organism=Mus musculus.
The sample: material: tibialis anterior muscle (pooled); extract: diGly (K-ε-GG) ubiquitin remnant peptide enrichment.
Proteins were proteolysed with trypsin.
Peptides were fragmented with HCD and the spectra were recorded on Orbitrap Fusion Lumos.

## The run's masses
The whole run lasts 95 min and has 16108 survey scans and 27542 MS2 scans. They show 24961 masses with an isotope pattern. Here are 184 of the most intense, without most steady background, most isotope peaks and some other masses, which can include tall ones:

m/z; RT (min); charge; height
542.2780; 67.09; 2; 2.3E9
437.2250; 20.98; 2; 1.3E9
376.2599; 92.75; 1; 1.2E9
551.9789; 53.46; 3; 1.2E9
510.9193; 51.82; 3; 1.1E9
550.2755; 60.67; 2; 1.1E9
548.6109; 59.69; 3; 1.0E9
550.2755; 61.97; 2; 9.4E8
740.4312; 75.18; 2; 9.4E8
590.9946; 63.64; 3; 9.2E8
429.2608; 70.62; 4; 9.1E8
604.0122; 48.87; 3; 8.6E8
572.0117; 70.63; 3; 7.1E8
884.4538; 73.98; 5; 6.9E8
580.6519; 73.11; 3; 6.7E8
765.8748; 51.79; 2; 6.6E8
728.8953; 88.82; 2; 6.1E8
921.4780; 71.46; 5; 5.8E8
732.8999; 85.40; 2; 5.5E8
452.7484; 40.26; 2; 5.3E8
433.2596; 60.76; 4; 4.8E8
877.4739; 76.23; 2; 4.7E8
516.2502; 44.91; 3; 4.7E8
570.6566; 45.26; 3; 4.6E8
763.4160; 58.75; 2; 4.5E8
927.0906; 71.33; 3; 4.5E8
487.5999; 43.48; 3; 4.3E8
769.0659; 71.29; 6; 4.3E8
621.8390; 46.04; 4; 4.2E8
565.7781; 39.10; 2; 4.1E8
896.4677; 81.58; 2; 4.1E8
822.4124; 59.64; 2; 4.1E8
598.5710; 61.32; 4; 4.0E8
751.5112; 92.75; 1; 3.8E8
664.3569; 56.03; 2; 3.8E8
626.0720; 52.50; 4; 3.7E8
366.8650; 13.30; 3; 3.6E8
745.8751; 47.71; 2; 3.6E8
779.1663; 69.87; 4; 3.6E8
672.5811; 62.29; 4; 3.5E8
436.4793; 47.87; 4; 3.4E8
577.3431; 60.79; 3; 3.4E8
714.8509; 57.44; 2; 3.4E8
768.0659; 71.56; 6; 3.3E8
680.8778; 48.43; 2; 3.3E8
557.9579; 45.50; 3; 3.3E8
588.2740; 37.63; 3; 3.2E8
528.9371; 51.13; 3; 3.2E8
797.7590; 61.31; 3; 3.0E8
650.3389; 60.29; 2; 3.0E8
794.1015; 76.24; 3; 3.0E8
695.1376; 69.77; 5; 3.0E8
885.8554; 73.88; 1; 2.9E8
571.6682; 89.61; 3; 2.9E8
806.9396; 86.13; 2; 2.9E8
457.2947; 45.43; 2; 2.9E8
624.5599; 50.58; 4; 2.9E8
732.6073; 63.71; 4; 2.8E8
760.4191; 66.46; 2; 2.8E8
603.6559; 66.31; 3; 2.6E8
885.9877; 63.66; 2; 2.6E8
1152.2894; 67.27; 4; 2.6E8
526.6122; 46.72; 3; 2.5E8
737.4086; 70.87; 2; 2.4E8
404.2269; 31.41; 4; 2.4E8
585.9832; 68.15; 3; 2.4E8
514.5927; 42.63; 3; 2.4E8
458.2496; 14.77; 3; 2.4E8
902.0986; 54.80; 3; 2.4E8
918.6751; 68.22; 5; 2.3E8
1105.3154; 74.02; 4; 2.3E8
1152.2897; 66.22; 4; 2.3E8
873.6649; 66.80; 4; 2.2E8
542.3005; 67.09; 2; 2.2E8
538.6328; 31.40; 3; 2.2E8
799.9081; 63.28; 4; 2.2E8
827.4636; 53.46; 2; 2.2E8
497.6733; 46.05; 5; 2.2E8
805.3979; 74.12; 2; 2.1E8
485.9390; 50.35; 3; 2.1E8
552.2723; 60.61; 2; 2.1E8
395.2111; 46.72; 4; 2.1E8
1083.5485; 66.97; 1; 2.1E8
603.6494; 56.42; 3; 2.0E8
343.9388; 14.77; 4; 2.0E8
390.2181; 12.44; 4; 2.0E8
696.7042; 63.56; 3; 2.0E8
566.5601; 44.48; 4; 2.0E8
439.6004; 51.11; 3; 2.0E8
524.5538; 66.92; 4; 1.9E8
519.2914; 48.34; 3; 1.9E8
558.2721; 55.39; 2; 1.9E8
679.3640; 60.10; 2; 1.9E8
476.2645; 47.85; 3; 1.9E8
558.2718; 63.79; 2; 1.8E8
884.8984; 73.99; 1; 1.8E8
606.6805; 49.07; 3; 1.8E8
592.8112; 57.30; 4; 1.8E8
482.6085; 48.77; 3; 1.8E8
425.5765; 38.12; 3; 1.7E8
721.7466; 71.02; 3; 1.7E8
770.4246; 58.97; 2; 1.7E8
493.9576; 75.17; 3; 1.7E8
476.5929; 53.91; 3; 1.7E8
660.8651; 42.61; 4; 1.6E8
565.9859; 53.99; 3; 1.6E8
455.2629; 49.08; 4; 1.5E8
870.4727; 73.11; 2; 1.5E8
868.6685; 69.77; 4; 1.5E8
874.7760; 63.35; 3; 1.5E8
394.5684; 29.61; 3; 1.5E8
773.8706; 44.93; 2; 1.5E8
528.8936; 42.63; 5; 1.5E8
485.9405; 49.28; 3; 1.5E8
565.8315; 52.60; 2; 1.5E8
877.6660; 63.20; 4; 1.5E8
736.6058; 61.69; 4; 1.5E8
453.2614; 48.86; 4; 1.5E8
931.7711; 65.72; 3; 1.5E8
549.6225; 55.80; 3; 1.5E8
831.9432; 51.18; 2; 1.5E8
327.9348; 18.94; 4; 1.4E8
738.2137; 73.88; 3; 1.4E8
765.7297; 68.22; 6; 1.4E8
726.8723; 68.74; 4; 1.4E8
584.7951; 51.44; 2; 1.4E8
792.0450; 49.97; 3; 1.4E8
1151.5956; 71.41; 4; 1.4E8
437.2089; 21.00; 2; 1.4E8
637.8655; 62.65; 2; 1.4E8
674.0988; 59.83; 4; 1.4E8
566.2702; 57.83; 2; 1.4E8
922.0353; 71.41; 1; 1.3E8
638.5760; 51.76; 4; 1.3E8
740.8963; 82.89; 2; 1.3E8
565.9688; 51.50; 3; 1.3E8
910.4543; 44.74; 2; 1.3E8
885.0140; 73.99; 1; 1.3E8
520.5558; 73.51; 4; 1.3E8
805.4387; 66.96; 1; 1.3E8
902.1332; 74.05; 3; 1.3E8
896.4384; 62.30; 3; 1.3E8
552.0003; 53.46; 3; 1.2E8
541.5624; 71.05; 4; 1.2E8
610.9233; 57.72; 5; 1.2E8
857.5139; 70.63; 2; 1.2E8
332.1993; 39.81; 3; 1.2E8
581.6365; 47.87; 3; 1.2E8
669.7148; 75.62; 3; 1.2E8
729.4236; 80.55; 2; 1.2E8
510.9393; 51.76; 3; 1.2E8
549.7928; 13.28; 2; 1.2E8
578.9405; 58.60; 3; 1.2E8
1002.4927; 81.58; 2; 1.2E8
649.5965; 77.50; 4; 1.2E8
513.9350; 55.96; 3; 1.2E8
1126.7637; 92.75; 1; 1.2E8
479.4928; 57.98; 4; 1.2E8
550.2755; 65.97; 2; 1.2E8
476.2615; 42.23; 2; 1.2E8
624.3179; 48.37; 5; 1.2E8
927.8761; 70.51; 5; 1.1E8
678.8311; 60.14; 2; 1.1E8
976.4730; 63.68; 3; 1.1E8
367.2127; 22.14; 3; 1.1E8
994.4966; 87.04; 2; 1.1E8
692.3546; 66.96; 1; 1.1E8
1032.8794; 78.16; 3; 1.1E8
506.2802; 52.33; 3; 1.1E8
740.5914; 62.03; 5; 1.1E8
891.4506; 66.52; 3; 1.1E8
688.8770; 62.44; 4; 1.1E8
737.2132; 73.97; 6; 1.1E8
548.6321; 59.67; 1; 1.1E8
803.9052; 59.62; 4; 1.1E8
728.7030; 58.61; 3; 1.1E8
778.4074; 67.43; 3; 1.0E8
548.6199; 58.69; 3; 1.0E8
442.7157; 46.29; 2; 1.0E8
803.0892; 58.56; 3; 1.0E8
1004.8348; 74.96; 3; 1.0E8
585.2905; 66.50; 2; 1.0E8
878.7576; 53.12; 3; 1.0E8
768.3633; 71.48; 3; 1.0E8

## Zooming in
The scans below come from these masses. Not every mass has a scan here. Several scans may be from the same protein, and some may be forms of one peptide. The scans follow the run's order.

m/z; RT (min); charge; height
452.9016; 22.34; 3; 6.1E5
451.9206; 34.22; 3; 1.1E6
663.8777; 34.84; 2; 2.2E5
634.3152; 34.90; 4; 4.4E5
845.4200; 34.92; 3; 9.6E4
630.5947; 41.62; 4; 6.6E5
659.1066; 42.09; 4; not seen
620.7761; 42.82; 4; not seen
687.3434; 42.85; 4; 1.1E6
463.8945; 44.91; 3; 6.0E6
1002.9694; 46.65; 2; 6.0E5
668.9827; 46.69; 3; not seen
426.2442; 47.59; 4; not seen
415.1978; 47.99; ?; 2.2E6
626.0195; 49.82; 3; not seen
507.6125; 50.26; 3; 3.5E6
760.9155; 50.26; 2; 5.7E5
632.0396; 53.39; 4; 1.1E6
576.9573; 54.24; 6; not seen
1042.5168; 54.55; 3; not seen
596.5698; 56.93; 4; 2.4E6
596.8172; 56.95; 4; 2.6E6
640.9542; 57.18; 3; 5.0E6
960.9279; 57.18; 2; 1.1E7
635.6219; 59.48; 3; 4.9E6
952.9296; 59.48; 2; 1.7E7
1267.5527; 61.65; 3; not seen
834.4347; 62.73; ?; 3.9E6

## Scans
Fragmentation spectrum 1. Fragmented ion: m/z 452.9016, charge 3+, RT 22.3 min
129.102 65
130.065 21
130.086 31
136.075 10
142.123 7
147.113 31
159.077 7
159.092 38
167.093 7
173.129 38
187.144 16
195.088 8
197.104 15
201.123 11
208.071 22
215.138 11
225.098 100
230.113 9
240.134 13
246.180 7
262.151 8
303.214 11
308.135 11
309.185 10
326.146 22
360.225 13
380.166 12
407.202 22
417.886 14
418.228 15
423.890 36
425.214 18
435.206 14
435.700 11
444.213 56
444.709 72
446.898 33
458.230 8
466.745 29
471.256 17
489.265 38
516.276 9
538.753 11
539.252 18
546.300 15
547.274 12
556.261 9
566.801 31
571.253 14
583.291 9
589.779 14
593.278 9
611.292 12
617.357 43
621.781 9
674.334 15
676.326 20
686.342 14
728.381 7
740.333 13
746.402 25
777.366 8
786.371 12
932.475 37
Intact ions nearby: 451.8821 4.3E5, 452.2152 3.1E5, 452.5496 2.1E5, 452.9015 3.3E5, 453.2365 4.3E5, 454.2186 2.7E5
Suggested sequence: SHTVWEKENVK (confidence 0.99)
Labelled peaks:
m/z 225.10: b2
m/z 129.10: y1-H2O
m/z 617.36: y5
m/z 489.27: y4
m/z 159.09: W immonium
m/z 173.13: int TV-CO
m/z 932.48: y7
m/z 423.89: y10+++
m/z 446.90: precursor-H2O+++
m/z 566.80: y9++
m/z 130.09: y1-NH3
m/z 147.11: y1
m/z 466.75: y7++
m/z 746.40: y6
m/z 407.20: b4-H2O
m/z 326.15: b3
m/z 425.21: b4
m/z 471.26: y4-H2O
m/z 197.10: a2
m/z 740.33: b6
m/z 360.23: y3
m/z 611.29: b5
m/z 308.14: b3-H2O
m/z 201.12: int TV
m/z 309.19: y5++
m/z 593.28: b5-H2O
m/z 516.28: y8++
m/z 556.26: b9++
m/z 458.23: y7-NH3++
m/z 246.18: y2

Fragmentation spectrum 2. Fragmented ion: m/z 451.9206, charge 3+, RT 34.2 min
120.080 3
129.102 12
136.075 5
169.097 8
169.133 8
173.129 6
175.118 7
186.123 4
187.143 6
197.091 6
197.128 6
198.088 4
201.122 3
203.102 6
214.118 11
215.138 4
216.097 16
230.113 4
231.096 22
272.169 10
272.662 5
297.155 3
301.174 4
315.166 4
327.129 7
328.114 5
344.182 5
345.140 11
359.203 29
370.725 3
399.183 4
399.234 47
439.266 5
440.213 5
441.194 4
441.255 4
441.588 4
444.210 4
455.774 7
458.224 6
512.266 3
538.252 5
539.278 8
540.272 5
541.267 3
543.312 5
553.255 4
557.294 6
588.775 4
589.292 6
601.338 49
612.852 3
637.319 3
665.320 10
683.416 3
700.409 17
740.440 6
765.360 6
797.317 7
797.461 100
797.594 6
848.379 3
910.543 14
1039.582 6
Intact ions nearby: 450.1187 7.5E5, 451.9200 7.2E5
Suggested sequence: VNTELPVK(gg)SPR (confidence 0.99)
Labelled peaks:
m/z 797.46: y6
m/z 601.34: y4
m/z 399.23: y6++
m/z 359.20: y3
m/z 231.10: int TE
m/z 700.41: y5
m/z 216.10: int NT
m/z 910.54: y7
m/z 214.12: b2
m/z 345.14: int NTE
m/z 272.17: y2
m/z 169.13: int PV-CO
m/z 539.28: b5-H2O
m/z 175.12: y1
m/z 327.13: int NTE-H2O
m/z 455.77: y7++
m/z 203.10: int TE-CO
m/z 197.13: int PV
m/z 1039.58: y8
m/z 458.22: int NTEL
m/z 557.29: b5
m/z 197.09: b2-NH3
m/z 540.27: b5-NH3
m/z 344.18: int TEL
m/z 439.27: int PVK(gg)
m/z 198.09: int NT-H2O
m/z 186.12: a2
m/z 301.17: y4++
m/z 444.21: b4
m/z 315.17: b3
m/z 297.16: b3-H2O
m/z 637.32: b6-NH3

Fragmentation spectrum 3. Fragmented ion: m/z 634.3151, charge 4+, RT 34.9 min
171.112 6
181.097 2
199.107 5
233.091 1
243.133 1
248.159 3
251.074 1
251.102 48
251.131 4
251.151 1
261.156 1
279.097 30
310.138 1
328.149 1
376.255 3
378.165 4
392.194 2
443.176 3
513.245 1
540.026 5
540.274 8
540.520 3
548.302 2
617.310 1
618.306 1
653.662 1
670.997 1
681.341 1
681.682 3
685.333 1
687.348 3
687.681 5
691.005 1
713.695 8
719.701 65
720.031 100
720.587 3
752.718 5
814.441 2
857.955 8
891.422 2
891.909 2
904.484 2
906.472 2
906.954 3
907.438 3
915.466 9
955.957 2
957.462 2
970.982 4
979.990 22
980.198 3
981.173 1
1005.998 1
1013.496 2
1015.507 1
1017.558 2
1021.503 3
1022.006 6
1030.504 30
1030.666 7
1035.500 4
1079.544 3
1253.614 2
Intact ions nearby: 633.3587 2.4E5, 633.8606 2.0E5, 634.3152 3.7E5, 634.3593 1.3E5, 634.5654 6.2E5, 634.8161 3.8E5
Suggested sequence: DYVPTEDSPRLEVENK(gg)GDKTK (confidence 0.98)
Labelled peaks:
m/z 720.03: y18+++ 13C
m/z 719.70: y18+++
m/z 251.10: a2
m/z 1030.50: y17++
m/z 279.10: b2
m/z 979.99: y16++
m/z 915.47: y15++
m/z 857.96: y14++
m/z 540.27: y18++++ 13C
m/z 171.11: int PT-CO
m/z 1022.01: y17-NH3++
m/z 687.68: y17+++ 13C
m/z 752.72: y19+++
m/z 199.11: int PT
m/z 540.03: y18++++
m/z 378.17: b3
m/z 970.98: y16-H2O++
m/z 687.35: y17+++
m/z 1021.50: y17-H2O++
m/z 906.95: y15-NH3++
m/z 540.52: y18++++ 13C2
m/z 376.26: y3
m/z 248.16: y2
m/z 443.18: int PTED
m/z 548.30: y5
m/z 814.44: y13++
m/z 904.48: y7
m/z 181.10: int PT-H2O
m/z 906.47: y15-H2O++
m/z 653.66: y16+++
m/z 310.14: int PTE-H2O
m/z 1015.51: y8-H2O
m/z 243.13: int LE
m/z 328.15: int PTE

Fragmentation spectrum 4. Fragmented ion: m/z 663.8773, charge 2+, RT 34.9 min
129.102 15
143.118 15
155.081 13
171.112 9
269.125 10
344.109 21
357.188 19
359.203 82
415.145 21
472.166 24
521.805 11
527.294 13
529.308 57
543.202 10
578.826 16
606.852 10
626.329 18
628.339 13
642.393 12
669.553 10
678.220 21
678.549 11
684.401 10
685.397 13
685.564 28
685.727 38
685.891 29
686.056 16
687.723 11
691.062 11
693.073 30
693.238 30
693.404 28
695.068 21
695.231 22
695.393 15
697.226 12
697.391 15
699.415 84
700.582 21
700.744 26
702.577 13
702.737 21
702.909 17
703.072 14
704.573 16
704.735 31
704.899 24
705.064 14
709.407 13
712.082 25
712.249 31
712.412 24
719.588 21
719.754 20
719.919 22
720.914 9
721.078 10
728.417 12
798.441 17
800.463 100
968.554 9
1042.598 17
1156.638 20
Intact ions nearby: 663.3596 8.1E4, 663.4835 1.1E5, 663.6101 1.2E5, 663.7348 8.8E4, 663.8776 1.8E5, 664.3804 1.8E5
Suggested sequence: AVNK(gg)TGIGLPSR (confidence 0.99)
Labelled peaks:
m/z 800.46: y8
m/z 699.42: y7
m/z 359.20: y3
m/z 529.31: y5
m/z 1156.64: y10
m/z 1042.60: y9
m/z 798.44: b7
m/z 578.83: y10++
m/z 143.12: a2
m/z 527.29: b4
m/z 628.34: b5
m/z 642.39: y6
m/z 521.81: y9++
m/z 968.55: b9
m/z 171.11: b2

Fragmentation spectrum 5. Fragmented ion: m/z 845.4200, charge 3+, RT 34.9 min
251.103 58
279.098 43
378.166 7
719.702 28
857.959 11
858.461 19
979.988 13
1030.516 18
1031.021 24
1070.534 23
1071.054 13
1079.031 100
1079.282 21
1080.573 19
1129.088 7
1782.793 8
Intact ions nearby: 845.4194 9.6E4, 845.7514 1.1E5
Suggested sequence: DYVPTEDSPRLEVENK(gg)GDKTK (confidence 0.45); DYVPTEDSPRLEVENKGDK(gg)TK (confidence 0.40); other (confidence 0.15)
Labelled peaks for the leading candidate:
m/z 251.10: a2
m/z 279.10: b2
m/z 719.70: y18+++
m/z 1031.02: y17++ 13C
m/z 1070.53: y18-NH3++
m/z 858.46: y14++ 13C
m/z 1030.52: y17++
m/z 979.99: y16++
m/z 857.96: y14++
m/z 378.17: b3

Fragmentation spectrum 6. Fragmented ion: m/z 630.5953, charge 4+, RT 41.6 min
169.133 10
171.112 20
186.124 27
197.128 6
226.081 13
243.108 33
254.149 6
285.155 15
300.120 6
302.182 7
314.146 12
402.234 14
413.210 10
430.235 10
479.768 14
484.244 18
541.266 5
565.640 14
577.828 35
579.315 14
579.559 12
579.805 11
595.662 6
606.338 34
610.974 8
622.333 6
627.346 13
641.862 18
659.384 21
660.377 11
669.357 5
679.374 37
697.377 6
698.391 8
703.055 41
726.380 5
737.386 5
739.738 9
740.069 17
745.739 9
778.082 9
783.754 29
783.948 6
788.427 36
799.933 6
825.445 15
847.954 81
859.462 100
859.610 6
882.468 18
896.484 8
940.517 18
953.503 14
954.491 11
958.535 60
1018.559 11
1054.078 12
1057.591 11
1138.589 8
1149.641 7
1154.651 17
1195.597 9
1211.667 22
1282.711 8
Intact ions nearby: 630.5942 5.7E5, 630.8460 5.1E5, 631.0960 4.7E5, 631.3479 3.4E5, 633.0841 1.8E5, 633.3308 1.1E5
Suggested sequence: AVNQAGVGKPSDLAGPVVAETRPGTK (confidence 0.99)
Labelled peaks:
m/z 859.46: y8
m/z 847.95: y17++
m/z 958.54: y9
m/z 703.06: y22+++
m/z 679.37: y21+++
m/z 788.43: y7
m/z 577.83: y11++
m/z 606.34: y12++
m/z 243.11: int NQ
m/z 783.75: y24+++
m/z 186.12: int GK
m/z 1211.67: y12
m/z 659.38: y6
m/z 171.11: b2
m/z 641.86: y13++
m/z 940.52: y19++
m/z 484.24: b5
m/z 1154.65: y11
m/z 825.45: b9
m/z 285.16: b3
m/z 479.77: y9++
m/z 565.64: y17+++
m/z 402.23: y4
m/z 627.35: y19+++
m/z 1054.08: y22++
m/z 314.15: int NQA
m/z 1057.59: y10
m/z 660.38: y20+++
m/z 1018.56: y21++
m/z 413.21: b4
m/z 169.13: int PV-CO
m/z 430.24: y8++
m/z 745.74: y23+++
m/z 1282.71: y13
m/z 698.39: y14++
m/z 300.12: int PSD
m/z 622.33: b7-H2O
m/z 254.15: int GPV
m/z 197.13: int PV
m/z 541.27: b6

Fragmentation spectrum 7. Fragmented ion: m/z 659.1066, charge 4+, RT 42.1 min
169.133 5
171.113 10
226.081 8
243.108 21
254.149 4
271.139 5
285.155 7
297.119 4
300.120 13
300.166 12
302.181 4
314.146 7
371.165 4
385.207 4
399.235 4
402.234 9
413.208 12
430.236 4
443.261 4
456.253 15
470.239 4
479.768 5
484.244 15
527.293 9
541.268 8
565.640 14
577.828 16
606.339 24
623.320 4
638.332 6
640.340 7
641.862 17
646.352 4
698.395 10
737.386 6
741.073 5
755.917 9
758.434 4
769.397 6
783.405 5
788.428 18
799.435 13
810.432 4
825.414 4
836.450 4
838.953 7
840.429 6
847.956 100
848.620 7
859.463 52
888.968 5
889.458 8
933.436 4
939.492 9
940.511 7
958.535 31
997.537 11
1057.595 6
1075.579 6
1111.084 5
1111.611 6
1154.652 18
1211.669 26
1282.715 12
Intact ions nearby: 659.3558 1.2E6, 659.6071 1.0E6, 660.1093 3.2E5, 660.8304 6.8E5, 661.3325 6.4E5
Compared with scan 6, the neutral mass is about 114.05 Da heavier. Recurring here: scan 6's y11++, y12, y12++, y13, y13++, y14++, y17++ and y17+++. Shifted by that mass, divided by the ion's charge: that scan's b9 to 939.49, y19++ to 997.54, y21++ to 1075.58, y22++ to 1111.08, y22+++ to 741.07.
Suggested sequence: AVNQAGVGK(gg)PSDLAGPVVAETRPGTK (confidence 0.99)
Labelled peaks:
m/z 847.96: y17++
m/z 859.46: y8
m/z 958.54: y9
m/z 1211.67: y12
m/z 606.34: y12++
m/z 243.11: int NQ
m/z 788.43: y7
m/z 1154.65: y11
m/z 641.86: y13++
m/z 577.83: y11++
m/z 456.25: a5
m/z 484.24: b5
m/z 565.64: y17+++
m/z 300.12: int PSD
m/z 799.44: y16++
m/z 1282.72: y13
m/z 413.21: b4
m/z 300.17: int GK(gg)
m/z 997.54: y19++
m/z 171.11: b2
m/z 698.40: y14++
m/z 755.92: y15++
m/z 402.23: y4
m/z 939.49: b9
m/z 541.27: b6
m/z 940.51: y9-H2O
m/z 314.15: int NQA
m/z 838.95: y17-H2O++
m/z 640.34: b7
m/z 285.16: b3
m/z 1057.60: y10
m/z 1075.58: y21++
m/z 741.07: y22+++
m/z 479.77: y9++
m/z 1111.08: y22++
m/z 385.21: y4-NH3
m/z 399.24: int VGK(gg)
m/z 371.17: int NQAG
m/z 430.24: y8++
m/z 646.35: y18+++
m/z 623.32: b7-NH3
m/z 254.15: int GPV

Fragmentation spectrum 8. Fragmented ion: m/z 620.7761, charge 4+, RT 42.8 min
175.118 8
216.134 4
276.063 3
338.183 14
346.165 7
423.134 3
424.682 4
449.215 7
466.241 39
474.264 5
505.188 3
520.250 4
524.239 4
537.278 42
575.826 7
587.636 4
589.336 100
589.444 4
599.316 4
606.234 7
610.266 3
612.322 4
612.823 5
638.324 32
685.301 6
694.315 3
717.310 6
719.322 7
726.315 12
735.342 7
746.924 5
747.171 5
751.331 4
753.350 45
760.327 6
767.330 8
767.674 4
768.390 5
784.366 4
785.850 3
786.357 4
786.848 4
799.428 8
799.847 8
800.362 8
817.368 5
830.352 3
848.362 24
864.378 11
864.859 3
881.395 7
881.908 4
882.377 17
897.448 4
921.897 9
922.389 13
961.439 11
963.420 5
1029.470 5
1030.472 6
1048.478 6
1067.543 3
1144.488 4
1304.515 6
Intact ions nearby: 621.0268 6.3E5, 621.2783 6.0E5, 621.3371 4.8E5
Suggested sequence: YGM(ox)HTLEISKC(cam)DFEDTAQYR (confidence 0.99)
Labelled peaks:
m/z 753.35: y6
m/z 537.28: y4
m/z 466.24: y3
m/z 638.32: y5
m/z 848.36: b7
m/z 338.18: y2
m/z 726.32: b12++
m/z 961.44: b8
m/z 864.38: b14++
m/z 921.90: b15++
m/z 799.85: b13++
m/z 175.12: y1
m/z 881.40: y14++
m/z 719.32: b6
m/z 606.23: b5
m/z 449.22: y3-NH3
m/z 735.34: y6-H2O
m/z 1048.48: b9
m/z 1304.52: y10
m/z 760.33: y12++
m/z 1030.47: b9-H2O
m/z 717.31: b12-H2O++
m/z 1029.47: y8
m/z 963.42: b16-H2O++
m/z 424.68: b7++
m/z 784.37: b7-CH4SO
m/z 1144.49: y9
m/z 751.33: y12-H2O++
m/z 216.13: int SK
m/z 897.45: b8-CH4SO
m/z 520.25: y4-NH3
m/z 505.19: b4
m/z 276.06: int C(cam)D
m/z 830.35: b7-H2O
m/z 423.13: int C(cam)DF

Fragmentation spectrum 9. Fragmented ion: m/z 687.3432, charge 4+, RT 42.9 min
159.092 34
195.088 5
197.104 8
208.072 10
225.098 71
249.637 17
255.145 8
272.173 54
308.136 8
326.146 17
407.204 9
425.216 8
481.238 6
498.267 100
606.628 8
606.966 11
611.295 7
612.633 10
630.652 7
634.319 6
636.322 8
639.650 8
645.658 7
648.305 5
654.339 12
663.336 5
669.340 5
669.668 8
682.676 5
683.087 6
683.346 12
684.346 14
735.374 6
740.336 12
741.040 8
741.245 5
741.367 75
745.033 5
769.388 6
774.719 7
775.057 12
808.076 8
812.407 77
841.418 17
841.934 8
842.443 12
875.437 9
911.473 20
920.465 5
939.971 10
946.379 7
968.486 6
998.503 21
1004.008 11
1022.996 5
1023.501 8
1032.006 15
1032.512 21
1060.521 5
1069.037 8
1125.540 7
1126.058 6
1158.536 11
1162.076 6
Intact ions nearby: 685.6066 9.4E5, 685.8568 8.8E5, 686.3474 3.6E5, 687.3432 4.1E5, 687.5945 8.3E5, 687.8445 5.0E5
Compared with scan 1, this peptide measures about 1389.66 Da heavier. Recurring here: that scan's b2, b3, b4, b5 and b6. Shifted by that mass, divided by the ion's charge: scan 1's y5++ to 1004.01 (y17++ here).
Suggested sequence: SHTVWEKENVKLHC(cam)SVAGWPEPR (confidence 0.99)
Labelled peaks:
m/z 498.27: y4
m/z 812.41: y7
m/z 741.37: y6
m/z 225.10: b2
m/z 272.17: y2
m/z 159.09: W immonium
m/z 998.50: y9
m/z 1032.51: b18++ 13C
m/z 911.47: y8
m/z 249.64: y4++
m/z 326.15: b3
m/z 841.42: y21+++
m/z 1032.01: b18++
m/z 684.35: y5
m/z 740.34: b6
m/z 775.06: y19+++ 13C
m/z 1158.54: y10
m/z 1004.01: y17++
m/z 939.97: y16++
m/z 612.63: b15+++
m/z 407.20: b4-H2O
m/z 875.44: y15++
m/z 308.14: b3-H2O
m/z 669.67: y17+++
m/z 197.10: a2
m/z 1023.50: b18-NH3++
m/z 255.15: y2-NH3
m/z 425.22: b4
m/z 774.72: y19+++
m/z 611.30: b5
m/z 645.66: b16+++
m/z 683.09: precursor-NH3++++
m/z 481.24: y4-NH3
m/z 648.31: y11++
m/z 1023.00: b18-H2O++
m/z 669.34: b17+++

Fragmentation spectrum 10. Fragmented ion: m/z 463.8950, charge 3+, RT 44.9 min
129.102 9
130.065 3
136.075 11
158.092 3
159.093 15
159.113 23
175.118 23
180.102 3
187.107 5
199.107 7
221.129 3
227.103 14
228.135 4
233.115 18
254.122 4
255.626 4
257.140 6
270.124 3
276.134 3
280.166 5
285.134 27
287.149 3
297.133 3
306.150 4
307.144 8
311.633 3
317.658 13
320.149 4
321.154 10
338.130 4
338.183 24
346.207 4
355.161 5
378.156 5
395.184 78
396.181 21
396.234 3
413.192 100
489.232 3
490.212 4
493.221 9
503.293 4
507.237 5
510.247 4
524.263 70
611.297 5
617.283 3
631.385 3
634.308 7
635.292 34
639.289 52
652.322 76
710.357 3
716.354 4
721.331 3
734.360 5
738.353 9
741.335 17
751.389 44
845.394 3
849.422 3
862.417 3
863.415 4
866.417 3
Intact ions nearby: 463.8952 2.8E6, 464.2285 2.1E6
Suggested sequence: HFQPEVQWYR (confidence 0.99)
Labelled peaks:
m/z 413.19: b3
m/z 395.18: b3-H2O
m/z 652.32: y4
m/z 524.26: y3
m/z 639.29: b5
m/z 751.39: y5
m/z 635.29: y4-NH3
m/z 285.13: b2
m/z 338.18: y2
m/z 175.12: y1
m/z 159.09: W immonium
m/z 227.10: int PE
m/z 136.08: Y immonium
m/z 321.15: y2-NH3
m/z 738.35: b6
m/z 493.22: b4-NH3
m/z 199.11: int PE-CO
m/z 634.31: y4-H2O
m/z 257.14: a2
m/z 355.16: int QPE
m/z 734.36: y5-NH3
m/z 611.30: a5
m/z 507.24: y3-NH3
m/z 228.14: int VQ
m/z 320.15: b5++
m/z 255.63: b4++
m/z 254.12: y3-NH3++
m/z 510.25: b4
m/z 863.42: y6-NH3
m/z 158.09: y1-NH3
m/z 276.13: int FQ
m/z 862.42: y6-H2O
m/z 721.33: b6-NH3
m/z 866.42: b7
m/z 311.63: b5-NH3++

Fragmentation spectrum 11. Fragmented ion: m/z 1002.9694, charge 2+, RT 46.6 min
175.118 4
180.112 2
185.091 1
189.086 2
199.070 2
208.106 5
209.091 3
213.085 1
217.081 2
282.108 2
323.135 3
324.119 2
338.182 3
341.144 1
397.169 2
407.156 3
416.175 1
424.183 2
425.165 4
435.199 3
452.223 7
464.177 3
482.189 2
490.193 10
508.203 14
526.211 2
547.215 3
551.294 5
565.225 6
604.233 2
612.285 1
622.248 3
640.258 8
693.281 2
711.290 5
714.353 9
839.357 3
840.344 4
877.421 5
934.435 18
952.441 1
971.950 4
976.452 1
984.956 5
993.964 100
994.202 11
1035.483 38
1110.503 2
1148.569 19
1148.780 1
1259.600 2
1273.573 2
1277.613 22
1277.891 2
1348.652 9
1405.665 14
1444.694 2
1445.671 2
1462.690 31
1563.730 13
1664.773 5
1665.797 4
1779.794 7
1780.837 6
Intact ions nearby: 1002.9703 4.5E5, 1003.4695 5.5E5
Suggested sequence: QPDTTGGAEITGYYVNYR (confidence 0.99)
Labelled peaks:
m/z 993.96: precursor-H2O++
m/z 1035.48: y8
m/z 1462.69: y13
m/z 1277.61: y10
m/z 1148.57: y9
m/z 934.44: y7
m/z 1405.67: y12
m/z 1563.73: y14
m/z 1348.65: y11
m/z 714.35: y5
m/z 640.26: b7-NH3
m/z 1779.79: y16
m/z 452.22: y3
m/z 208.11: b2-H2O
m/z 711.29: b8-NH3
m/z 1664.77: y15
m/z 551.29: y4
m/z 877.42: y6
m/z 425.17: b4-NH3
m/z 175.12: y1
m/z 840.34: b9-NH3
m/z 209.09: b2-NH3
m/z 435.20: y3-NH3
m/z 323.14: b3-H2O
m/z 338.18: y2
m/z 839.36: b9-H2O
m/z 324.12: b3-NH3
m/z 1273.57: b13-H2O
m/z 189.09: int DT-CO
m/z 526.21: b5-NH3
m/z 1259.60: y10-H2O
m/z 1444.69: y13-H2O
m/z 1110.50: b12-H2O
m/z 1445.67: y13-NH3
m/z 424.18: b4-H2O
m/z 217.08: int DT
m/z 199.07: int DT-H2O
m/z 952.44: b10-H2O
m/z 341.14: b3
m/z 185.09: int PD-CO
m/z 213.09: int PD

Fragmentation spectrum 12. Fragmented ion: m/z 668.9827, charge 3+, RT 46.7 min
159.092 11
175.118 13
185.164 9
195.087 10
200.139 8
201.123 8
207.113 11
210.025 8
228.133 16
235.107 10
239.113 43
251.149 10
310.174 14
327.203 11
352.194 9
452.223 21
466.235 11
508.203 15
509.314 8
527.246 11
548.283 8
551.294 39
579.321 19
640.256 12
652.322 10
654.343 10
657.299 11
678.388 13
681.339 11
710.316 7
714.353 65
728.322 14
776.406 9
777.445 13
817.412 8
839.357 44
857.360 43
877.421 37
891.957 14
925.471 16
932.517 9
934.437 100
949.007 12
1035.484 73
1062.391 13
Same neutral mass as scan 11, at another charge and at about the same time. Recurring here: that scan's y1, y3, y4, y5, y6, y7 and y8.
Suggested sequence: QPDTTGGAEITGYYVNYR (confidence 0.99)
Labelled peaks:
m/z 934.44: y7
m/z 1035.48: y8
m/z 714.35: y5
m/z 839.36: b9-H2O
m/z 857.36: b9
m/z 551.29: y4
m/z 877.42: y6
m/z 452.22: y3
m/z 728.32: b8
m/z 175.12: y1
m/z 640.26: b7-NH3

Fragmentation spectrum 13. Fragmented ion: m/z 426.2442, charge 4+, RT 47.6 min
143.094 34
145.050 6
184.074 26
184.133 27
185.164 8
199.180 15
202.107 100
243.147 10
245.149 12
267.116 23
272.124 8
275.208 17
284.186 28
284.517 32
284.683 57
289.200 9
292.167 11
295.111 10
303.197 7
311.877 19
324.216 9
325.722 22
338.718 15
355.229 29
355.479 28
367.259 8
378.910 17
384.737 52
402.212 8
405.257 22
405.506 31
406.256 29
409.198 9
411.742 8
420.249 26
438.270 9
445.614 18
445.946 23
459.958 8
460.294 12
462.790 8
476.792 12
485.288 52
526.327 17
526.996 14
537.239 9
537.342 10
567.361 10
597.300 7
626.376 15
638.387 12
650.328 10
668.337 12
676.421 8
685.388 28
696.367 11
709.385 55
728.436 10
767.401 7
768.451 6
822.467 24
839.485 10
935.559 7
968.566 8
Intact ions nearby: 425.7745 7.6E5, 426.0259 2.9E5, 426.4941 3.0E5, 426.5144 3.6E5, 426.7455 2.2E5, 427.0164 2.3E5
Suggested sequence: ATGHSTLVLIGDVYKK (confidence 0.90)
Labelled peaks:
m/z 709.39: y6
m/z 822.47: y7
m/z 275.21: y2
m/z 668.34: b7
m/z 537.34: y4
m/z 650.33: b7-H2O
m/z 438.27: y3
m/z 537.24: b6-H2O
m/z 411.74: y7++
m/z 767.40: b8
m/z 935.56: y8

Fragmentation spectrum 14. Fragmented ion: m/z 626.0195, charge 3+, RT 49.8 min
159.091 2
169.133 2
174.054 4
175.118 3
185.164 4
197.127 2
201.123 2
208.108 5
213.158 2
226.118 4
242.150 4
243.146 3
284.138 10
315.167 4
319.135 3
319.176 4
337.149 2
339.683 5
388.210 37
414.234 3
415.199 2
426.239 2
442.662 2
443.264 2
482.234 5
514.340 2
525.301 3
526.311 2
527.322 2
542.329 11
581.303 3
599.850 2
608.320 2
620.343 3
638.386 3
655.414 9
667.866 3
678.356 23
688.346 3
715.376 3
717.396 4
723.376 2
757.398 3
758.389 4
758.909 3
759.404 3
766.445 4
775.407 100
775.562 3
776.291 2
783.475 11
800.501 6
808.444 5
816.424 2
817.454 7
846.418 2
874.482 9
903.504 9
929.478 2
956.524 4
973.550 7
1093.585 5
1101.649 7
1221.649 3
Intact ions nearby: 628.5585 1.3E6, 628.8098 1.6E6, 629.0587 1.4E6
Suggested sequence: KNSLVLQW(kyn)KPPVYSGR (confidence 0.90)
Labelled peaks:
m/z 775.41: y7
m/z 388.21: y7++
m/z 678.36: y6
m/z 542.33: b5
m/z 783.48: b7
m/z 874.48: y15++
m/z 655.41: b6
m/z 903.50: y8
m/z 973.55: b8
m/z 817.45: y14++
m/z 1101.65: b9
m/z 1093.59: y9
m/z 808.44: y14-H2O++
m/z 482.23: y4
m/z 339.68: y6++
m/z 242.15: int LQ
m/z 185.16: int LV-CO
m/z 315.17: int NSL
m/z 766.45: b7-NH3
m/z 226.12: b2-NH3
m/z 717.40: y12++
m/z 758.39: y7-NH3
m/z 956.52: b8-NH3
m/z 319.18: y3
m/z 175.12: y1
m/z 757.40: y7-H2O
m/z 581.30: y5
m/z 620.34: precursor-NH3+++
m/z 525.30: b5-NH3
m/z 414.23: int NSLV
m/z 638.39: b6-NH3
m/z 1221.65: y10
m/z 667.87: y11++
m/z 243.15: b2
m/z 169.13: int PV-CO
m/z 599.85: b10++
m/z 201.12: int SL
m/z 426.24: b4-NH3
m/z 213.16: int LV
m/z 159.09: W immonium
m/z 443.26: b4
m/z 197.13: int PV
m/z 514.34: a5

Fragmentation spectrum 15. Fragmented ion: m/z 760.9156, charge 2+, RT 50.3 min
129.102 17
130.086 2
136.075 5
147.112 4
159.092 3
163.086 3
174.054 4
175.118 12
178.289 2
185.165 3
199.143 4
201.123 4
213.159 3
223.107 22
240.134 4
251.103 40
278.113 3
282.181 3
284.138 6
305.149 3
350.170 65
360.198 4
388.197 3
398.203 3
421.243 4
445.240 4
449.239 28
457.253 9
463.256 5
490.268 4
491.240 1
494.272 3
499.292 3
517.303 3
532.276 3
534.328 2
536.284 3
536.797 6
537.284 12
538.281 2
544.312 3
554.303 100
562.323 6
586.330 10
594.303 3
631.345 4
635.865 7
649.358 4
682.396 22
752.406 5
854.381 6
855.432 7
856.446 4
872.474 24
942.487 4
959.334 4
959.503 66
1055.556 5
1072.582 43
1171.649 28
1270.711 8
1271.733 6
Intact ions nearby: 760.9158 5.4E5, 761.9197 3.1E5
Suggested sequence: SYVVLSW(kyn)KPPGQR (confidence 0.90)
Labelled peaks:
m/z 554.30: y5
m/z 959.50: y8
m/z 350.17: b3
m/z 1072.58: y9
m/z 251.10: b2
m/z 449.24: b4
m/z 1171.65: y10
m/z 872.47: y7
m/z 682.40: y6
m/z 223.11: a2
m/z 175.12: y1
m/z 537.28: y5-NH3
m/z 586.33: y10++
m/z 457.25: y4
m/z 1270.71: y11
m/z 635.87: y11++
m/z 562.32: b5
m/z 536.80: y9++
m/z 136.08: Y immonium
m/z 1055.56: y9-NH3
m/z 752.41: precursor-NH3++
m/z 199.14: int VV
m/z 649.36: b6
m/z 201.12: int LS
m/z 421.24: a4
m/z 942.49: y8-NH3
m/z 631.35: b6-H2O
m/z 490.27: int VLSW(kyn)
m/z 360.20: y3
m/z 213.16: int VL
m/z 159.09: W immonium
m/z 278.11: int SW(kyn)
m/z 544.31: b5-H2O
m/z 185.17: int VL-CO
m/z 534.33: a5

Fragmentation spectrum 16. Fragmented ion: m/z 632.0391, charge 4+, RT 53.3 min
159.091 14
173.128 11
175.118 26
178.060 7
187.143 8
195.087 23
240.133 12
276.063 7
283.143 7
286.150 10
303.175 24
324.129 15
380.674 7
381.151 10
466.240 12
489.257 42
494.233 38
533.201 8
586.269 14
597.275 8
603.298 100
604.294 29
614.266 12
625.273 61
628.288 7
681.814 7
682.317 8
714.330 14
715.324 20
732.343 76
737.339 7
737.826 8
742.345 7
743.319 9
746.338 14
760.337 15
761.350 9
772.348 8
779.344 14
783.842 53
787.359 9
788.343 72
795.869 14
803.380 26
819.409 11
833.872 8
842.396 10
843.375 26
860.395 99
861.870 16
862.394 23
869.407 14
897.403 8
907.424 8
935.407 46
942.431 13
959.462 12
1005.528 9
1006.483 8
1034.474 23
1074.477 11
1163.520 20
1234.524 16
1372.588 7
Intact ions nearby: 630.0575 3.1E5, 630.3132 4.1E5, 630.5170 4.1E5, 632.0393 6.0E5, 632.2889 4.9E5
Suggested sequence: GHEGIMYFVEKC(cam)DVGAENWQR (confidence 0.99)
Labelled peaks:
m/z 603.30: y4
m/z 860.40: y7
m/z 732.34: y5
m/z 788.34: b7
m/z 625.27: b6
m/z 783.84: b13++
m/z 935.41: b8
m/z 489.26: y3
m/z 494.23: b5
m/z 843.38: y7-NH3
m/z 803.38: y6
m/z 175.12: y1
m/z 303.18: y2
m/z 1034.47: b9
m/z 195.09: b2
m/z 715.32: y5-NH3
m/z 1163.52: b10
m/z 1234.52: y10
m/z 861.87: b15++
m/z 324.13: b3
m/z 159.09: W immonium
m/z 714.33: y5-H2O
m/z 869.41: y14++
m/z 746.34: y12++
m/z 795.87: y13++
m/z 586.27: y4-NH3
m/z 942.43: y8-NH3
m/z 466.24: a5
m/z 959.46: y8
m/z 1074.48: y9
m/z 286.15: y2-NH3
m/z 842.40: y7-H2O
m/z 381.15: b4
m/z 787.36: y13-NH3++
m/z 737.83: y12-NH3++
m/z 682.32: y11++ 13C
m/z 533.20: int EKC(cam)D
m/z 1006.48: a9
m/z 897.40: b16++
m/z 681.81: y11++
m/z 737.34: y12-H2O++
m/z 276.06: int C(cam)D

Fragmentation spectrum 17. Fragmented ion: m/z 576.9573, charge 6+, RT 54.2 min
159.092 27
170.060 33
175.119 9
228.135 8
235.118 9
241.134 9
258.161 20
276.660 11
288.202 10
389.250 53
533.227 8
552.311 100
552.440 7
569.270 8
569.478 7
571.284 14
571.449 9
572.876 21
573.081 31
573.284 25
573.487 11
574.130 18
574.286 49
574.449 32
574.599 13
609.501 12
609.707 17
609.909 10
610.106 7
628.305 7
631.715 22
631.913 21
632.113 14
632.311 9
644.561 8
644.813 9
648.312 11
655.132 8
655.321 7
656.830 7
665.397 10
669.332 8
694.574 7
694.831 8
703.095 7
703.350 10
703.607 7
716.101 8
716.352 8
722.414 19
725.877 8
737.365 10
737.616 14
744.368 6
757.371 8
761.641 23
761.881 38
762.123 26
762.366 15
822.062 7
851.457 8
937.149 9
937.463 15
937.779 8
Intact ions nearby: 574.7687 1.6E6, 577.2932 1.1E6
Suggested sequence: WVQPHWSGDRATLTFSHLNKEDEGLYTIR (confidence 0.90)
Labelled peaks:
m/z 552.31: y4
m/z 389.25: y3
m/z 159.09: W immonium
m/z 258.16: a2
m/z 722.41: y6
m/z 276.66: y4++
m/z 665.40: y5
m/z 288.20: y2
m/z 175.12: y1
m/z 725.88: y12++
m/z 669.33: y11++
m/z 851.46: y7

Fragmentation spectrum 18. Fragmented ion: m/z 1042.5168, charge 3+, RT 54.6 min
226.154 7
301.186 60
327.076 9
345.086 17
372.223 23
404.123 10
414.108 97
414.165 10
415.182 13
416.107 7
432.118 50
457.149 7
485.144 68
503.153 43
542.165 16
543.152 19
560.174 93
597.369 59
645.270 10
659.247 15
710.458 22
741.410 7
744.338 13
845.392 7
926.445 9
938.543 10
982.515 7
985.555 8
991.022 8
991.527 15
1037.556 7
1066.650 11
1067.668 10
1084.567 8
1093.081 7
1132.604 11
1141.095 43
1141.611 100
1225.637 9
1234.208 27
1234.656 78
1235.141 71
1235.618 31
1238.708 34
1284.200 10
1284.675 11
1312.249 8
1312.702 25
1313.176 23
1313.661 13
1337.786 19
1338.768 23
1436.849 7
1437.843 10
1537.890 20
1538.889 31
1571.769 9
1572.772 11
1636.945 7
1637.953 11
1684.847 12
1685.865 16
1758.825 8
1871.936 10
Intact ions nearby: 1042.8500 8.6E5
Suggested sequence: C(pyrocam)SNSAGVGEPSETTEVTVVGDKLDIPKAPGK (confidence 0.70); other (confidence 0.30)
Labelled peaks:
m/z 414.11: b4-H2O
m/z 560.17: b6
m/z 485.14: b5-H2O
m/z 301.19: y3
m/z 597.37: y6
m/z 432.12: b4
m/z 503.15: b5
m/z 1238.71: y12
m/z 1538.89: y15 13C
m/z 372.22: y4
m/z 710.46: y7
m/z 1537.89: y15
m/z 1337.79: y13
m/z 543.15: b6-NH3
m/z 345.09: b3
m/z 542.17: b6-H2O
m/z 659.25: b7
m/z 415.18: int PSET
m/z 1637.95: y16 13C
m/z 1132.60: y22-NH3++
m/z 1066.65: y10
m/z 1437.84: y14 13C
m/z 404.12: a4
m/z 645.27: int PSETTE
m/z 1225.64: y24-NH3++
m/z 327.08: b3-H2O
m/z 1436.85: y14
m/z 1636.95: y16
m/z 226.15: int PK

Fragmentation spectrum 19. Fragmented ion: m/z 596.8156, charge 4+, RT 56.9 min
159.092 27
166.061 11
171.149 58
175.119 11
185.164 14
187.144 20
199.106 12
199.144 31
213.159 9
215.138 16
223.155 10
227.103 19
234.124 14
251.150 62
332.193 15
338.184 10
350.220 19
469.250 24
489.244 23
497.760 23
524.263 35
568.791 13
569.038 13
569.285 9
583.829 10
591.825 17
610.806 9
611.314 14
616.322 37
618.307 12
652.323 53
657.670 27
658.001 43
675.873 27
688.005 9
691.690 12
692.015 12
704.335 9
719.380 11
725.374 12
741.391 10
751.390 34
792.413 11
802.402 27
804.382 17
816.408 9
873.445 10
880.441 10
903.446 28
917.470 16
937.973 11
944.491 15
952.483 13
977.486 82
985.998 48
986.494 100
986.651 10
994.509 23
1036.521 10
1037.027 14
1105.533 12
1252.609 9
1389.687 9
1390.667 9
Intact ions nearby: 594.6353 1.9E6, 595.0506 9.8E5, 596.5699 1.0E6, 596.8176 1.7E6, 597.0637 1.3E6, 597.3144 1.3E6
Suggested sequence: VVITPEIK(gg)HFQPEVQWYR with an M+1 precursor (confidence 0.70); VVITPEIK(gg)HFQ(deam)PEVQWYR (confidence 0.15)
Labelled peaks for the leading candidate:
m/z 986.49: y14++ 13C
m/z 977.49: y7
m/z 171.15: a2
m/z 652.32: y4
m/z 986.00: y14++
m/z 658.00: y14+++ 13C
m/z 524.26: y3
m/z 751.39: y5
m/z 199.14: b2
m/z 159.09: W immonium
m/z 657.67: y14+++
m/z 489.24: y7++
m/z 1037.03: y15++ 13C
m/z 1105.53: y8
m/z 618.31: y9-NH3++
m/z 719.38: int PEIK(gg)H
m/z 175.12: y1
m/z 1036.52: y15++
m/z 338.18: y2
m/z 880.44: y6
m/z 816.41: y11++
m/z 1389.69: y10
m/z 1252.61: y9

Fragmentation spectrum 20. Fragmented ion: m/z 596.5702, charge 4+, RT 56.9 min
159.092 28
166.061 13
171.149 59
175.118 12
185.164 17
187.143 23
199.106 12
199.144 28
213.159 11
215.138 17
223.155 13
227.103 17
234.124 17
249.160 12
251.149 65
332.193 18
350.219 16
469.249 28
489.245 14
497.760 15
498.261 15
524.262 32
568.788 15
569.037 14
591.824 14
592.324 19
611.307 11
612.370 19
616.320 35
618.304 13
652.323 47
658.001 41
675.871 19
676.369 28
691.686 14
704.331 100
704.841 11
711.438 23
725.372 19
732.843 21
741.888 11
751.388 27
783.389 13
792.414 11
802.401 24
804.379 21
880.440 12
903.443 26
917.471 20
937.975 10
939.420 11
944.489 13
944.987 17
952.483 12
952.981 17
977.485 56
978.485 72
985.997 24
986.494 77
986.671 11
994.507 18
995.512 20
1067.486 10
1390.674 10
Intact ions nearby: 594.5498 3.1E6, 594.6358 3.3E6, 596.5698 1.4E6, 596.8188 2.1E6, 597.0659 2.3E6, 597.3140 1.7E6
Relative to scan 10, the neutral mass is about 993.59 Da heavier. Shared peaks include scan 10's y1, y3, y4 and y5.
Suggested sequence: VVITPEIK(gg)HFQPEVQWYR (confidence 0.90)
Labelled peaks:
m/z 171.15: a2
m/z 977.49: y7
m/z 652.32: y4
m/z 524.26: y3
m/z 199.14: b2
m/z 159.09: W immonium
m/z 751.39: y5
m/z 986.00: y14++
m/z 489.25: y7++
m/z 880.44: y6
m/z 175.12: y1
Further peaks fit a co-eluting peptide: LHVMYIGRPVPAM(ox)TWFHGQK (4+, m/z 596.81): b2 251.15, y3 332.19, b3 350.22, y4 469.25, y5 616.32, y6 802.40, y7 903.44

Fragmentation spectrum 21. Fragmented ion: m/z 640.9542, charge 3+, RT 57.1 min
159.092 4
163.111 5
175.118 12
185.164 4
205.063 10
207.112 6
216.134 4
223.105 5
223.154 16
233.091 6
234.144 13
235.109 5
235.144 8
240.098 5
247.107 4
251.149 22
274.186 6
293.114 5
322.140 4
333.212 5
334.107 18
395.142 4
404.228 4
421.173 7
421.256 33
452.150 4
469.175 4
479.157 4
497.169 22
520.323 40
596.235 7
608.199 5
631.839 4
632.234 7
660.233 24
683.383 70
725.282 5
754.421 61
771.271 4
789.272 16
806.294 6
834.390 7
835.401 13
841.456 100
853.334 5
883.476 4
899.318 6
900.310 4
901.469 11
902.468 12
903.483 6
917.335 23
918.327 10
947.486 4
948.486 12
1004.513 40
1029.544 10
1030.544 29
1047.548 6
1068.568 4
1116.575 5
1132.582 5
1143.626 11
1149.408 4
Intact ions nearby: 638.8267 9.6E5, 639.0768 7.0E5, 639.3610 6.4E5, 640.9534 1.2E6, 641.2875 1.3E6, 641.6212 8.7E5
Suggested sequence: M(ox)GEYYEQYSAYVFVR (confidence 0.99)
Labelled peaks:
m/z 841.46: y7
m/z 683.38: y5
m/z 754.42: y6
m/z 1004.51: y8
m/z 520.32: y4
m/z 421.26: y3
m/z 660.23: b5
m/z 917.34: b7
m/z 497.17: b4
m/z 334.11: b3
m/z 789.27: b6
m/z 175.12: y1
m/z 205.06: b2
m/z 596.24: b5-CH4SO
m/z 632.23: a5
m/z 421.17: int YEQ
m/z 274.19: y2
m/z 207.11: int AY-CO
m/z 899.32: b7-H2O
m/z 853.33: b7-CH4SO
m/z 235.11: int AY
m/z 1132.58: y9
m/z 293.11: int EY
m/z 469.18: a4
m/z 900.31: b7-NH3
m/z 404.23: y3-NH3
m/z 322.14: int YSA
m/z 1149.41: b9-H2O
m/z 479.16: b4-H2O
m/z 771.27: b6-H2O

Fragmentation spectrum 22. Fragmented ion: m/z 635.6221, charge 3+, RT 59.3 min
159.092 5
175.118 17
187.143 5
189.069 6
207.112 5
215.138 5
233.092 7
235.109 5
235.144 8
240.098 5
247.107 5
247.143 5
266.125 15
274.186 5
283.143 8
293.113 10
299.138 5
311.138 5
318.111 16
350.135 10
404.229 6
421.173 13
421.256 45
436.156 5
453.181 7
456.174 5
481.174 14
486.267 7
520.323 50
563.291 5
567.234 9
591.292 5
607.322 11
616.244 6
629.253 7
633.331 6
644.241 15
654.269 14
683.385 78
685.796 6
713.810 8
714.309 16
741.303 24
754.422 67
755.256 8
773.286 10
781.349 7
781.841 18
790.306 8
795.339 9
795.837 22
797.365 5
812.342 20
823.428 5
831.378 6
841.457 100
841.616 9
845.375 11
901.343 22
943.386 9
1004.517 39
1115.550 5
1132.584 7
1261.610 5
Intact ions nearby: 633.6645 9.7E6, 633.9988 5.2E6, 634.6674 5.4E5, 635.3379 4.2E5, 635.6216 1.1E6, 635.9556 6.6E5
Compared with scan 21, this peptide measures about 16.00 Da lighter. Recurring here: scan 21's y2, y3, y4, y5, y6, y7, y8 and y9. Moved by the same mass: scan 21's b2 to 189.07, b3 to 318.11, b4 to 481.17, b5 to 644.24, b6 to 773.29.
Suggested sequence: MGEYYEQYSAYVFVR (confidence 0.99)
Labelled peaks:
m/z 841.46: y7
m/z 683.39: y5
m/z 754.42: y6
m/z 520.32: y4
m/z 421.26: y3
m/z 1004.52: y8
m/z 901.34: b7
m/z 175.12: y1
m/z 318.11: b3
m/z 644.24: b5
m/z 481.17: b4
m/z 421.17: int YEQ
m/z 773.29: b6
m/z 350.14: int GEY
m/z 293.11: int EY
m/z 453.18: a4
m/z 1132.58: y9
m/z 404.23: y3-NH3
m/z 616.24: a5
m/z 189.07: b2
m/z 274.19: y2
m/z 235.11: int AY
m/z 456.17: int EYY
m/z 1115.55: y9-NH3
m/z 247.14: int VF
m/z 207.11: int AY-CO
m/z 1261.61: y10

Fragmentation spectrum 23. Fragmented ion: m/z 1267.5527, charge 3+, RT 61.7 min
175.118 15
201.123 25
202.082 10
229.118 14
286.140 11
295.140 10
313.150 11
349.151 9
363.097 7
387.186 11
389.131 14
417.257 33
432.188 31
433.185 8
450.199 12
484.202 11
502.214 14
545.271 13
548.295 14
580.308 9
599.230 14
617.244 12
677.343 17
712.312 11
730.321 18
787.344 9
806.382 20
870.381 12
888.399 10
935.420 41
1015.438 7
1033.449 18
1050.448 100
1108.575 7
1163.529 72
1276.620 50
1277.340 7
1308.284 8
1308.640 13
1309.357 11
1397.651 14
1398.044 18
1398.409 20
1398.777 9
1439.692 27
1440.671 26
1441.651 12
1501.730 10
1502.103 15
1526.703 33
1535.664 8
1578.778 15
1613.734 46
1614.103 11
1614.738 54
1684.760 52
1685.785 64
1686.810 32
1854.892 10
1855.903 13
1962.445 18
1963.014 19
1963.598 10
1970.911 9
Suggested sequence: DLGTDDLGTYSC(cam)DVTDTDGIASSYLIDEEEMK(gg)R with an M+2 precursor (confidence 0.99)
Labelled peaks:
m/z 1050.45: y7
m/z 1163.53: y8
m/z 1614.74: y12 13C
m/z 1684.76: y13
m/z 1276.62: y9
m/z 1613.73: y12
m/z 935.42: y6
m/z 1526.70: y11
m/z 417.26: y2
m/z 1439.69: y10
m/z 201.12: a2
m/z 806.38: y5
m/z 1033.45: b10-H2O
m/z 730.32: b7
m/z 677.34: y4
m/z 175.12: y1
m/z 229.12: b2
m/z 389.13: int GTDD
m/z 548.30: y3
m/z 502.21: b5
m/z 599.23: b6-H2O
m/z 1855.90: y15 13C
m/z 870.38: b9-H2O
m/z 617.24: b6
m/z 387.19: b4
m/z 712.31: b7-H2O
m/z 484.20: b5-H2O
m/z 286.14: b3
m/z 1854.89: y15
m/z 888.40: b9
m/z 787.34: b8
m/z 363.10: int SC(cam)D

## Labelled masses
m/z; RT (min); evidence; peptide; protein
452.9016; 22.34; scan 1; SHTVWEKENVK; Myom1
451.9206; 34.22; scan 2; VNTELPVK(gg)SPR; Myom1
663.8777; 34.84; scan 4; AVNK(gg)TGIGLPSR; Myom1
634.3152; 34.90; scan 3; DYVPTEDSPRLEVENK(gg)GDKTK; Myom1
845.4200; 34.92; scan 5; DYVPTEDSPRLEVENK(gg)GDKTK (site uncertain); Myom1
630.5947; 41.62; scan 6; AVNQAGVGKPSDLAGPVVAETRPGTK; Myom1
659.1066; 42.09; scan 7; AVNQAGVGK(gg)PSDLAGPVVAETRPGTK; Myom1
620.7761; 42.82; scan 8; YGM(ox)HTLEISKC(cam)DFEDTAQYR; Myom1
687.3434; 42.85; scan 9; SHTVWEKENVKLHC(cam)SVAGWPEPR; Myom1
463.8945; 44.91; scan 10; HFQPEVQWYR; Myom1
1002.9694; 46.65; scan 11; QPDTTGGAEITGYYVNYR; Myom1
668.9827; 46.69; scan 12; QPDTTGGAEITGYYVNYR; Myom1
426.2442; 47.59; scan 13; ATGHSTLVLIGDVYKK; Myom1
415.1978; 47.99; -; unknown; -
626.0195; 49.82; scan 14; KNSLVLQW(kyn)KPPVYSGR; Myom1
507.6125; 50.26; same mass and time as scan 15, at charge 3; SYVVLSW(kyn)KPPGQR; Myom1
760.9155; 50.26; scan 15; SYVVLSW(kyn)KPPGQR; Myom1
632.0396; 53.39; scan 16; GHEGIMYFVEKC(cam)DVGAENWQR; Myom1
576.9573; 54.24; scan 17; WVQPHWSGDRATLTFSHLNKEDEGLYTIR; Myom1
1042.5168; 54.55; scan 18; C(pyrocam)SNSAGVGEPSETTEVTVVGDKLDIPKAPGK (uncertain); Myom1, if the peptide is right
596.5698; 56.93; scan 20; VVITPEIK(gg)HFQPEVQWYR; Myom1
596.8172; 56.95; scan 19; VVITPEIK(gg)HFQPEVQWYR with an M+1 precursor (uncertain); Myom1
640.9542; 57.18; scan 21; M(ox)GEYYEQYSAYVFVR; Myom1
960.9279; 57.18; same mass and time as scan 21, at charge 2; M(ox)GEYYEQYSAYVFVR; Myom1
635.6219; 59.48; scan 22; MGEYYEQYSAYVFVR; Myom1
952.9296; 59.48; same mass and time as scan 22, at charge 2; MGEYYEQYSAYVFVR; Myom1
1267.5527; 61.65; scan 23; DLGTDDLGTYSC(cam)DVTDTDGIASSYLIDEEEMK(gg)R with an M+2 precursor; Myom1
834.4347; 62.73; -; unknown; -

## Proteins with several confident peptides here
- Scans 1, 2, 3, 4, 5, 6, 7, 8, 9, 10, 11, 12, 13, 14, 15, 16, 17, 19, 20, 21, 22 and 23: 17 peptides of Myomesin-1 (Myom1, Q62234). These scans cover residues 266-288, 313-332, 408-425, 435-463, 466-480, 566-577, 632-676, 938-955, 1034-1049, 1099-1124, 1156-1176, 1181-1213 and 1307-1322 of its 1667 residues. Scan 18 may belong here too.